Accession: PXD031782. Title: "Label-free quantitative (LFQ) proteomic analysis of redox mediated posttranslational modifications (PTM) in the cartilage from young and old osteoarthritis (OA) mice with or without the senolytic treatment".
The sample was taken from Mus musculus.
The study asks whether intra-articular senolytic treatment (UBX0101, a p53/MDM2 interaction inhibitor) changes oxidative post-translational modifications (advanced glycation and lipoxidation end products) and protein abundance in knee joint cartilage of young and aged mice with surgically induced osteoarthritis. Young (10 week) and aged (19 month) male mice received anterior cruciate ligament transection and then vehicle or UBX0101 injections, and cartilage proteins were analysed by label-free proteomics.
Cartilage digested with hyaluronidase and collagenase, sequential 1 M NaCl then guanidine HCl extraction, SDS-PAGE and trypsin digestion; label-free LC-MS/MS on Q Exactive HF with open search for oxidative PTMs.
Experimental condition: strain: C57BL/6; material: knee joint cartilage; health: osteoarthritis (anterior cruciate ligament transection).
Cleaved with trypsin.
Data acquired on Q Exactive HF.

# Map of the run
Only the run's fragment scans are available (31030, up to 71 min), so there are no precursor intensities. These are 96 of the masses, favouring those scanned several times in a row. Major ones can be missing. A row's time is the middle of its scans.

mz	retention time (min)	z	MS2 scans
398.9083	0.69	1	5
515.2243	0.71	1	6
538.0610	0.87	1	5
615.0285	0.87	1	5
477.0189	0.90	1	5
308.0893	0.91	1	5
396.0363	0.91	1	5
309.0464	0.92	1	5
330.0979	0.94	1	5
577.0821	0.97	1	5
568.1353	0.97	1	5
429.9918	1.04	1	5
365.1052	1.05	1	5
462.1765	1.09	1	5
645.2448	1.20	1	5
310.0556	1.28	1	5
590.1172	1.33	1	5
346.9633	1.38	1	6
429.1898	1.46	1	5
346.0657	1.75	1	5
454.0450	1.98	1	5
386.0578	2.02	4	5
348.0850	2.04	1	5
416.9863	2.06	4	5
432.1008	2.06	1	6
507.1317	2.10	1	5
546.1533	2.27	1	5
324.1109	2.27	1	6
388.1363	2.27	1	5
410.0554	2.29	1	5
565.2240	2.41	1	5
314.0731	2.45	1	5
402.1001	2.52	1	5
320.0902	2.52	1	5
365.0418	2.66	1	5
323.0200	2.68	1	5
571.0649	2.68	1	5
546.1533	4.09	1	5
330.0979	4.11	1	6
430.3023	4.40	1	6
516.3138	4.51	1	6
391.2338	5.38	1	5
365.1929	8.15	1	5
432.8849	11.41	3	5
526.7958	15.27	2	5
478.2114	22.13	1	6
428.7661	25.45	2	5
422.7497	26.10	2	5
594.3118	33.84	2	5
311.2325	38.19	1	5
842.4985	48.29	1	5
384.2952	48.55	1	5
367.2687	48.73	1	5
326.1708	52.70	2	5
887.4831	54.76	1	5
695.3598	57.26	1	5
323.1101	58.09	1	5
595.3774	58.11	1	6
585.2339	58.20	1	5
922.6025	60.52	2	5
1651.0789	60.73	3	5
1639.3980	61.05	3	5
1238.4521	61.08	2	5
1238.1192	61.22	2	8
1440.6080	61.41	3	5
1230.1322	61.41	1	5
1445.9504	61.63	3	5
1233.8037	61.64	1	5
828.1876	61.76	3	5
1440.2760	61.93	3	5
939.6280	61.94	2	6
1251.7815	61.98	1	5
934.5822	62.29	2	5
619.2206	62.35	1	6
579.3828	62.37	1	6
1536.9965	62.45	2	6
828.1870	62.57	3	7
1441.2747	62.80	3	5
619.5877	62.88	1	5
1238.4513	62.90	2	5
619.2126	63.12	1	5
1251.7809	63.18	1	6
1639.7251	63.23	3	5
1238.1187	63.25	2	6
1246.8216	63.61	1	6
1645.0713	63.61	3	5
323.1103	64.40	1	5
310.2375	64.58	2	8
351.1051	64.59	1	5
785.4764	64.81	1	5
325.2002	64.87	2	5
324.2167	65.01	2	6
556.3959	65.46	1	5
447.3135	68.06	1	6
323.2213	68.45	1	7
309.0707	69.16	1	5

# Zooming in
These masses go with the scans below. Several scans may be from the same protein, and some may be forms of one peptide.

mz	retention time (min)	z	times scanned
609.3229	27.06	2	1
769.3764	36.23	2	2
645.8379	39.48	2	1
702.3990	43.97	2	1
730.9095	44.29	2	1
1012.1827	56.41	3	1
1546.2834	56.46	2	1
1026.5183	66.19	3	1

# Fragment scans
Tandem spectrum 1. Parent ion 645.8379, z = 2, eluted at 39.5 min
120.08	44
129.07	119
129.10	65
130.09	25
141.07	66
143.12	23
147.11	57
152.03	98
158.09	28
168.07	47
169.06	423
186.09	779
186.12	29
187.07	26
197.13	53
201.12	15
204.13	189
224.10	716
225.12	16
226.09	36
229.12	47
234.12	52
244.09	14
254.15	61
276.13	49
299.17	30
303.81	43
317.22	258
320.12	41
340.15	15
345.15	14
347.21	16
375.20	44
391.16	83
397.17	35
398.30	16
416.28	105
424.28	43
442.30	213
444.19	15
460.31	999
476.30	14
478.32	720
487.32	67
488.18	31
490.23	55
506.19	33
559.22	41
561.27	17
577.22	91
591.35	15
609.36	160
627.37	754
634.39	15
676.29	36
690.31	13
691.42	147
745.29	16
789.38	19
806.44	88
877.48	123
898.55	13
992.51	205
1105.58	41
Candidates, best first:
1) GQIDADGFAVLGK - confident, 99%
Protein: Collagen alpha-1(IX) chain (Col9a1, Q05722)
Assigned peaks:
120.08	44 = immonium F
129.07	119 = unassigned
129.10	65 = y1-H2O
130.09	25 = y1-NH3
141.07	66 = unassigned
143.12	23 = unassigned
147.11	57 = y1
152.03	98 = unassigned
158.09	28 = a2
168.07	47 = unassigned
169.06	423 = b2-NH3
186.09	779 = b2
186.12	29 = y2-H2O
187.07	26 = unassigned
197.13	53 = unassigned
201.12	15 = unassigned
204.13	189 = y2
224.10	716 = unassigned
225.12	16 = unassigned
226.09	36 = unassigned
229.12	47 = unassigned
234.12	52 = unassigned
244.09	14 = internal ADG
254.15	61 = unassigned
276.13	49 = internal GFA
299.17	30 = b3
303.81	43 = unassigned
317.22	258 = y3
320.12	41 = internal DGF
340.15	15 = unassigned
345.15	14 = unassigned
347.21	16 = unassigned
375.20	44 = internal GFAV
391.16	83 = internal ADGF
397.17	35 = b4-NH3
398.30	16 = unassigned
416.28	105 = y4
424.28	43 = unassigned
442.30	213 = unassigned
444.19	15 = unassigned
460.31	999 = unassigned
476.30	14 = unassigned
478.32	720 = unassigned
487.32	67 = y5
488.18	31 = unassigned
490.23	55 = unassigned
506.19	33 = unassigned
559.22	41 = unassigned
561.27	17 = unassigned
577.22	91 = unassigned
591.35	15 = unassigned
609.36	160 = unassigned
627.37	754 = unassigned
634.39	15 = y6
676.29	36 = unassigned
690.31	13 = unassigned
691.42	147 = y7
745.29	16 = unassigned
789.38	19 = unassigned
806.44	88 = y8
877.48	123 = y9
898.55	13 = unassigned
992.51	205 = y10
1105.58	41 = y11

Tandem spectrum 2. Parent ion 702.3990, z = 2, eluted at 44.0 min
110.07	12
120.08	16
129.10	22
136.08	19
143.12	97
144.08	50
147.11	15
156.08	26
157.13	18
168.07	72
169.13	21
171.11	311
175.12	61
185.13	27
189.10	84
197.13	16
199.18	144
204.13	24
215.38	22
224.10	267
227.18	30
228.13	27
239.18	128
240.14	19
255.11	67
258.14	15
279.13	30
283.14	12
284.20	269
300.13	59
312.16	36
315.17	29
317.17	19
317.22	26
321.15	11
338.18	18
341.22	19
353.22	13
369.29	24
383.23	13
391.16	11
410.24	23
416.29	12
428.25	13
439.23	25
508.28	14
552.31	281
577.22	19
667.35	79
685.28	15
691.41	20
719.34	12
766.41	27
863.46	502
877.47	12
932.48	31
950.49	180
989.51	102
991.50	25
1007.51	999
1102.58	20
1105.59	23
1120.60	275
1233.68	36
Candidates, best first:
1) VALIGSPVDLTYR - confident, 99%
Protein: NADH-ubiquinone oxidoreductase 75 kDa subunit, mitochondrial (Ndufs1, Q91VD9)
Assigned peaks:
110.07	12 = unassigned
120.08	16 = unassigned
129.10	22 = unassigned
136.08	19 = immonium Y
143.12	97 = a2
144.08	50 = unassigned
147.11	15 = unassigned
156.08	26 = unassigned
157.13	18 = internal AL-CO
168.07	72 = unassigned
169.13	21 = internal PV-CO
171.11	311 = b2
175.12	61 = y1
185.13	27 = internal AL
189.10	84 = unassigned
197.13	16 = internal PV
199.18	144 = internal LI-CO
204.13	24 = unassigned
215.38	22 = unassigned
224.10	267 = unassigned
227.18	30 = internal LI
228.13	27 = unassigned
239.18	128 = unassigned
240.14	19 = internal IGS-H2O
255.11	67 = unassigned
258.14	15 = internal IGS
279.13	30 = unassigned
283.14	12 = unassigned
284.20	269 = b3
300.13	59 = unassigned
312.16	36 = internal PVD
315.17	29 = unassigned
317.17	19 = unassigned
317.22	26 = unassigned
321.15	11 = y2-NH3
338.18	18 = y2
341.22	19 = unassigned
353.22	13 = unassigned
369.29	24 = unassigned
383.23	13 = unassigned
391.16	11 = unassigned
410.24	23 = unassigned
416.29	12 = unassigned
428.25	13 = unassigned
439.23	25 = y3
508.28	14 = unassigned
552.31	281 = y4
577.22	19 = unassigned
667.35	79 = y5
685.28	15 = unassigned
691.41	20 = unassigned
719.34	12 = unassigned
766.41	27 = y6
863.46	502 = y7
877.47	12 = unassigned
932.48	31 = y8-H2O
950.49	180 = y8
989.51	102 = y9-H2O
991.50	25 = unassigned
1007.51	999 = y9
1102.58	20 = unassigned
1105.59	23 = unassigned
1120.60	275 = y10
1233.68	36 = y11

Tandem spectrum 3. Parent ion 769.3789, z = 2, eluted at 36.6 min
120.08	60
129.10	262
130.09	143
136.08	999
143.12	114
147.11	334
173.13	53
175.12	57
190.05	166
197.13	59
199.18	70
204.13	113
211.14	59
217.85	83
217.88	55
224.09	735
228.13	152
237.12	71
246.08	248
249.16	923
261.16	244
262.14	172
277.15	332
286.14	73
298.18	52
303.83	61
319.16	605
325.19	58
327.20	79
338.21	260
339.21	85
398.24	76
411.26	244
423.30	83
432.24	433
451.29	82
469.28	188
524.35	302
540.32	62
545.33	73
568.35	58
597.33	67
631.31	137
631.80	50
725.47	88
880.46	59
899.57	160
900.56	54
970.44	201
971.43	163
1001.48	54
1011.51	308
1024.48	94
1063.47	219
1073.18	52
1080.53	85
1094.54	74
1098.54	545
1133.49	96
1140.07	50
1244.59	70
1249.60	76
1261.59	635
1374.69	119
Candidates, best first:
1) YLYSGQTLDTLGGK, carrying a sodium ion in place of a proton (+21.982 Da) at an undetermined site - fairly confident, 90%
Protein: Transforming growth factor-beta-induced protein ig-h3 (Tgfbi, P82198)
Assigned peaks:
120.08	60 = unassigned
129.10	262 = y1-H2O
130.09	143 = y1-NH3
136.08	999 = immonium Y
143.12	114 = unassigned
147.11	334 = y1
173.13	53 = unassigned
175.12	57 = unassigned
190.05	166 = unassigned
197.13	59 = unassigned
199.18	70 = unassigned
204.13	113 = y2
211.14	59 = unassigned
217.85	83 = unassigned
217.88	55 = unassigned
224.09	735 = unassigned
228.13	152 = internal LGG
237.12	71 = unassigned
246.08	248 = unassigned
249.16	923 = a2
261.16	244 = y3
262.14	172 = unassigned
277.15	332 = b2
286.14	73 = unassigned
298.18	52 = unassigned
303.83	61 = unassigned
319.16	605 = unassigned
325.19	58 = unassigned
327.20	79 = unassigned
338.21	260 = unassigned
339.21	85 = unassigned
398.24	76 = unassigned
411.26	244 = unassigned
423.30	83 = unassigned
432.24	433 = unassigned
451.29	82 = unassigned
469.28	188 = unassigned
524.35	302 = unassigned
540.32	62 = unassigned
545.33	73 = unassigned
568.35	58 = unassigned
597.33	67 = unassigned
631.31	137 = y12(2+)
631.80	50 = unassigned
725.47	88 = unassigned
880.46	59 = unassigned
899.57	160 = unassigned
900.56	54 = unassigned
970.44	201 = unassigned
971.43	163 = unassigned
1001.48	54 = unassigned
1011.51	308 = y10
1024.48	94 = unassigned
1063.47	219 = b9
1073.18	52 = unassigned
1080.53	85 = y11-H2O
1094.54	74 = unassigned
1098.54	545 = y11
1133.49	96 = unassigned
1140.07	50 = unassigned
1244.59	70 = y12-NH3
1249.60	76 = unassigned
1261.59	635 = y12
1374.69	119 = y13

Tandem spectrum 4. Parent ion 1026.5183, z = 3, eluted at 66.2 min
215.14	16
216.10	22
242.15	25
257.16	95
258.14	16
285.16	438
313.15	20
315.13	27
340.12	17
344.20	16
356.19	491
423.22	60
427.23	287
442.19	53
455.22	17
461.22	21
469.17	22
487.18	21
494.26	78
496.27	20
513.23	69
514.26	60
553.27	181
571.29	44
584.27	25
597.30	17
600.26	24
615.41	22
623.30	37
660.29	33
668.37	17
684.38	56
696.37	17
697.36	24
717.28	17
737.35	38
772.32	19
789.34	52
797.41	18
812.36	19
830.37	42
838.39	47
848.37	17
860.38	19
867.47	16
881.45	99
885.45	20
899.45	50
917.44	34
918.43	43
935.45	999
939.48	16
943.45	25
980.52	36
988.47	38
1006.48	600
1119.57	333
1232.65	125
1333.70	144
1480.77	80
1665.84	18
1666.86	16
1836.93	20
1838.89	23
Candidates, best first:
1) (carb)-AAVAASGLNTVLEGDGQFTLLAPTNEAFEK - fairly confident, 90%
Protein: Transforming growth factor-beta-induced protein ig-h3 (Tgfbi, P82198)
Assigned peaks:
215.14	16 = internal TL
216.10	22 = internal NT
242.15	25 = internal AVA
257.16	95 = a3
258.14	16 = y2-H2O
285.16	438 = b3
313.15	20 = internal PTN
315.13	27 = internal NEA
340.12	17 = unassigned
344.20	16 = unassigned
356.19	491 = b4
423.22	60 = y3
427.23	287 = b5
442.19	53 = internal PTNE
455.22	17 = unassigned
461.22	21 = unassigned
469.17	22 = unassigned
487.18	21 = unassigned
494.26	78 = y4
496.27	20 = unassigned
513.23	69 = internal PTNEA
514.26	60 = b6
553.27	181 = b7-H2O
571.29	44 = b7
584.27	25 = unassigned
597.30	17 = unassigned
600.26	24 = unassigned
615.41	22 = unassigned
623.30	37 = y5
660.29	33 = internal PTNEAF
668.37	17 = unassigned
684.38	56 = unassigned
696.37	17 = unassigned
697.36	24 = unassigned
717.28	17 = unassigned
737.35	38 = y6
772.32	19 = unassigned
789.34	52 = unassigned
797.41	18 = unassigned
812.36	19 = unassigned
830.37	42 = unassigned
838.39	47 = y7
848.37	17 = unassigned
860.38	19 = unassigned
867.47	16 = unassigned
881.45	99 = b10-H2O
885.45	20 = unassigned
899.45	50 = unassigned
917.44	34 = y8-H2O
918.43	43 = y8-NH3
935.45	999 = y8
939.48	16 = unassigned
943.45	25 = unassigned
980.52	36 = b11-H2O
988.47	38 = y9-H2O
1006.48	600 = y9
1119.57	333 = y10
1232.65	125 = y11
1333.70	144 = y12
1480.77	80 = y13
1665.84	18 = y15
1666.86	16 = unassigned
1836.93	20 = unassigned
1838.89	23 = unassigned

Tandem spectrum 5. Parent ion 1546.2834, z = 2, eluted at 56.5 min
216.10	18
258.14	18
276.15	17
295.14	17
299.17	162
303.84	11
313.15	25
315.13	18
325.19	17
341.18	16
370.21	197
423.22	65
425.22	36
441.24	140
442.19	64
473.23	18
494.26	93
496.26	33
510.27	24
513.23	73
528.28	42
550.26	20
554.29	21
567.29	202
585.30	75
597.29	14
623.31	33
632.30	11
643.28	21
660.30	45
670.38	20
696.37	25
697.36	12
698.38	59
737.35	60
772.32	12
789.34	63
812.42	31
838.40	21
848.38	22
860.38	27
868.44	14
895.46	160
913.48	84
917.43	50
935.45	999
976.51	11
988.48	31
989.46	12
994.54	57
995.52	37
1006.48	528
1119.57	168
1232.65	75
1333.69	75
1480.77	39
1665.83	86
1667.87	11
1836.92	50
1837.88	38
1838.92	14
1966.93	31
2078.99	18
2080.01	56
Compared with scan 4, this peptide measures about 14.02 Da heavier. Shared peaks include scan 4's y7, y8, y9, y10, y11, y12, y13 and y15. Moved by the same mass: that scan's b3 to 299.17, b4 to 370.21, b5 to 441.24, b6 to 528.28, b7 to 585.30.
Candidates, best first:
1) (cam)-AAVAASGLNTVLEGDGQFTLLAPTNEAFEK - leaning, 75%
Protein: Transforming growth factor-beta-induced protein ig-h3 (Tgfbi, P82198), if the peptide is right
Assigned peaks:
216.10	18 = internal NT
258.14	18 = y2-H2O
276.15	17 = y2
295.14	17 = internal PTN-H2O
299.17	162 = b3
303.84	11 = unassigned
313.15	25 = internal PTN
315.13	18 = internal NEA
325.19	17 = unassigned
341.18	16 = unassigned
370.21	197 = b4
423.22	65 = y3
425.22	36 = unassigned
441.24	140 = b5
442.19	64 = internal PTNE
473.23	18 = unassigned
494.26	93 = y4
496.26	33 = unassigned
510.27	24 = b6-H2O
513.23	73 = internal PTNEA
528.28	42 = b6
550.26	20 = unassigned
554.29	21 = unassigned
567.29	202 = b7-H2O
585.30	75 = b7
597.29	14 = unassigned
623.31	33 = y5
632.30	11 = unassigned
643.28	21 = unassigned
660.30	45 = internal PTNEAF
670.38	20 = unassigned
696.37	25 = unassigned
697.36	12 = unassigned
698.38	59 = b8
737.35	60 = y6
772.32	12 = unassigned
789.34	63 = unassigned
812.42	31 = b9
838.40	21 = y7
848.38	22 = unassigned
860.38	27 = unassigned
868.44	14 = unassigned
895.46	160 = b10-H2O
913.48	84 = b10
917.43	50 = y8-H2O
935.45	999 = y8
976.51	11 = unassigned
988.48	31 = y9-H2O
989.46	12 = y9-NH3
994.54	57 = b11-H2O
995.52	37 = b11-NH3
1006.48	528 = y9
1119.57	168 = y10
1232.65	75 = y11
1333.69	75 = y12
1480.77	39 = y13
1665.83	86 = y15
1667.87	11 = unassigned
1836.92	50 = unassigned
1837.88	38 = y17
1838.92	14 = unassigned
1966.93	31 = y18
2078.99	18 = unassigned
2080.01	56 = y19

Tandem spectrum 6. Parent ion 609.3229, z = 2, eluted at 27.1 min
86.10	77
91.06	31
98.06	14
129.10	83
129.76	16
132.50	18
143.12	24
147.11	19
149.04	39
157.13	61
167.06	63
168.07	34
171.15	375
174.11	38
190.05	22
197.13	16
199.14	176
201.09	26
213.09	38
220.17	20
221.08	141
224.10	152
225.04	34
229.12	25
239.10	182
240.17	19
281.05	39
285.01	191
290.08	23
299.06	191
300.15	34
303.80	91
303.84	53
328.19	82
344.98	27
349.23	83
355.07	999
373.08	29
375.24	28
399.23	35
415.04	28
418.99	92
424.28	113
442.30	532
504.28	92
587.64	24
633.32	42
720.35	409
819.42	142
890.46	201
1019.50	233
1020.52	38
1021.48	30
Candidates, best first:
1) VVEAVSEELSR - confident, 99%
Protein: Exocyst complex component 2 (Exoc2, Q9D4H1)
Assigned peaks:
86.10	77 = immonium L/I
91.06	31 = unassigned
98.06	14 = unassigned
129.10	83 = unassigned
129.76	16 = unassigned
132.50	18 = unassigned
143.12	24 = unassigned
147.11	19 = unassigned
149.04	39 = unassigned
157.13	61 = unassigned
167.06	63 = unassigned
168.07	34 = unassigned
171.15	375 = a2
174.11	38 = unassigned
190.05	22 = unassigned
197.13	16 = unassigned
199.14	176 = b2
201.09	26 = unassigned
213.09	38 = unassigned
220.17	20 = unassigned
221.08	141 = unassigned
224.10	152 = unassigned
225.04	34 = unassigned
229.12	25 = unassigned
239.10	182 = unassigned
240.17	19 = unassigned
281.05	39 = unassigned
285.01	191 = unassigned
290.08	23 = unassigned
299.06	191 = unassigned
300.15	34 = internal VEA
303.80	91 = unassigned
303.84	53 = unassigned
328.19	82 = b3
344.98	27 = unassigned
349.23	83 = unassigned
355.07	999 = unassigned
373.08	29 = unassigned
375.24	28 = y3
399.23	35 = b4
415.04	28 = unassigned
418.99	92 = unassigned
424.28	113 = unassigned
442.30	532 = unassigned
504.28	92 = y4
587.64	24 = unassigned
633.32	42 = y5
720.35	409 = y6
819.42	142 = y7
890.46	201 = y8
1019.50	233 = y9
1020.52	38 = unassigned
1021.48	30 = unassigned

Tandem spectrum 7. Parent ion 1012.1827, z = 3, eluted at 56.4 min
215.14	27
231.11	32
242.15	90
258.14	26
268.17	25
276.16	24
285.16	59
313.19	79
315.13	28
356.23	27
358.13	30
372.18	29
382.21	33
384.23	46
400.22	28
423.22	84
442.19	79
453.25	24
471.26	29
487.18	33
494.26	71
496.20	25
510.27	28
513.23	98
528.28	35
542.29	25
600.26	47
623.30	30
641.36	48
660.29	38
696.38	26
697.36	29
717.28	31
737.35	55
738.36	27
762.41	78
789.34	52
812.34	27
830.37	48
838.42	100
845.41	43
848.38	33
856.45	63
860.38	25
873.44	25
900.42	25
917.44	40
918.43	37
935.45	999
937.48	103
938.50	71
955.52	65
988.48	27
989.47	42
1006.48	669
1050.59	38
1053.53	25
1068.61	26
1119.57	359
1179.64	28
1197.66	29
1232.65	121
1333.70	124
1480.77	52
Compared with scan 4, the neutral mass is about 43.01 Da lighter. Shared peaks include that scan's y5, y6, y8, y9, y10, y11, y12 and y13. Moved by the same mass: scan 4's b3 to 242.15, b4 to 313.19, b5 to 384.23, b6 to 471.26, b7 to 528.28.
Candidates, best first:
1) AAVAASGLNTVLEGDGQFTLLAPTNEAFEK - confident, 99%
Protein: Transforming growth factor-beta-induced protein ig-h3 (Tgfbi, P82198)
Assigned peaks:
215.14	27 = internal TL
231.11	32 = unassigned
242.15	90 = b3
258.14	26 = y2-H2O
268.17	25 = unassigned
276.16	24 = y2
285.16	59 = internal GLN
313.19	79 = b4
315.13	28 = internal NEA
356.23	27 = a5
358.13	30 = internal GDGQ
372.18	29 = unassigned
382.21	33 = unassigned
384.23	46 = b5
400.22	28 = unassigned
423.22	84 = y3
442.19	79 = internal PTNE
453.25	24 = b6-H2O
471.26	29 = b6
487.18	33 = unassigned
494.26	71 = y4
496.20	25 = unassigned
510.27	28 = b7-H2O
513.23	98 = internal PTNEA
528.28	35 = b7
542.29	25 = unassigned
600.26	47 = unassigned
623.30	30 = y5
641.36	48 = b8
660.29	38 = internal PTNEAF
696.38	26 = unassigned
697.36	29 = unassigned
717.28	31 = unassigned
737.35	55 = y6
738.36	27 = unassigned
762.41	78 = unassigned
789.34	52 = unassigned
812.34	27 = unassigned
830.37	48 = unassigned
838.42	100 = unassigned
845.41	43 = unassigned
848.38	33 = unassigned
856.45	63 = b10
860.38	25 = unassigned
873.44	25 = unassigned
900.42	25 = unassigned
917.44	40 = y8-H2O
918.43	37 = y8-NH3
935.45	999 = y8
937.48	103 = unassigned
938.50	71 = b11-NH3
955.52	65 = b11
988.48	27 = y9-H2O
989.47	42 = y9-NH3
1006.48	669 = y9
1050.59	38 = b12-H2O
1053.53	25 = unassigned
1068.61	26 = b12
1119.57	359 = y10
1179.64	28 = b13-H2O
1197.66	29 = b13
1232.65	121 = y11
1333.70	124 = y12
1480.77	52 = y13

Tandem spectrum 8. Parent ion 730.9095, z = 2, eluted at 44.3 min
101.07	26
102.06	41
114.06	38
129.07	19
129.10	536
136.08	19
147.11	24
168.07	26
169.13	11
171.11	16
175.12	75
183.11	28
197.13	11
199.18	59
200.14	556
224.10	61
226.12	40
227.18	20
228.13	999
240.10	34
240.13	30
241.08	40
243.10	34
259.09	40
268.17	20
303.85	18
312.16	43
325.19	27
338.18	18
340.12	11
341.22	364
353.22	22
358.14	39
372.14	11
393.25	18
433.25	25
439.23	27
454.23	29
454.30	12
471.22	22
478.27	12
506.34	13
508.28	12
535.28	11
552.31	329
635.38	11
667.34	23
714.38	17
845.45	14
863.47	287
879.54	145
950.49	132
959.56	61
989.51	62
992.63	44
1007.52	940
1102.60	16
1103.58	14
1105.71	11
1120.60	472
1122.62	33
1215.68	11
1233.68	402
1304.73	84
Relative to scan 2, this peptide measures about 57.02 Da heavier. Recurring here: scan 2's y3, y4, y5, y7, y8, y9, y10 and y11. Moved by the same mass: scan 2's b2 to 228.13, b3 to 341.22.
Candidates, best first:
1) (cam)-VALIGSPVDLTYR - fairly confident, 85%
Protein: NADH-ubiquinone oxidoreductase 75 kDa subunit, mitochondrial (Ndufs1, Q91VD9)
Assigned peaks:
101.07	26 = unassigned
102.06	41 = unassigned
114.06	38 = unassigned
129.07	19 = unassigned
129.10	536 = a1
136.08	19 = immonium Y
147.11	24 = unassigned
168.07	26 = unassigned
169.13	11 = internal PV-CO
171.11	16 = internal IG
175.12	75 = y1
183.11	28 = unassigned
197.13	11 = internal PV
199.18	59 = internal LI-CO
200.14	556 = a2
224.10	61 = unassigned
226.12	40 = unassigned
227.18	20 = internal LI
228.13	999 = b2
240.10	34 = unassigned
240.13	30 = unassigned
241.08	40 = unassigned
243.10	34 = unassigned
259.09	40 = unassigned
268.17	20 = unassigned
303.85	18 = unassigned
312.16	43 = internal PVD
325.19	27 = unassigned
338.18	18 = y2
340.12	11 = unassigned
341.22	364 = b3
353.22	22 = unassigned
358.14	39 = unassigned
372.14	11 = unassigned
393.25	18 = unassigned
433.25	25 = unassigned
439.23	27 = y3
454.23	29 = unassigned
454.30	12 = b4
471.22	22 = unassigned
478.27	12 = unassigned
506.34	13 = unassigned
508.28	12 = unassigned
535.28	11 = y4-NH3
552.31	329 = y4
635.38	11 = unassigned
667.34	23 = y5
714.38	17 = unassigned
845.45	14 = y7-H2O
863.47	287 = y7
879.54	145 = unassigned
950.49	132 = y8
959.56	61 = unassigned
989.51	62 = y9-H2O
992.63	44 = unassigned
1007.52	940 = y9
1102.60	16 = y10-H2O
1103.58	14 = y10-NH3
1105.71	11 = unassigned
1120.60	472 = y10
1122.62	33 = unassigned
1215.68	11 = y11-H2O
1233.68	402 = y11
1304.73	84 = y12

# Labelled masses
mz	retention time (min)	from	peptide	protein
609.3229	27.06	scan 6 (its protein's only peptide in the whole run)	VVEAVSEELSR	Exoc2 (rests on one peptide)
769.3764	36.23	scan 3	YLYSGQTLDTLGGK and a sodium ion in place of a proton (+21.982 Da), position not fixed by the fragments	Tgfbi
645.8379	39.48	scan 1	GQIDADGFAVLGK	Col9a1
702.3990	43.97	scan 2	VALIGSPVDLTYR	Ndufs1
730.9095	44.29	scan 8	(cam)-VALIGSPVDLTYR	Ndufs1
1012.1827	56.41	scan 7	AAVAASGLNTVLEGDGQFTLLAPTNEAFEK	Tgfbi
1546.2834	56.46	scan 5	(cam)-AAVAASGLNTVLEGDGQFTLLAPTNEAFEK (uncertain)	Tgfbi, if the peptide is right
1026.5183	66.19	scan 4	(carb)-AAVAASGLNTVLEGDGQFTLLAPTNEAFEK	Tgfbi

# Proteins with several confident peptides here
- Scans 3, 4 and 7: 2 peptides of Transforming growth factor-beta-induced protein ig-h3 (Tgfbi, P82198). These scans cover residues 258-287 and 448-461 of its 683 residues. Scan 5 may belong here too.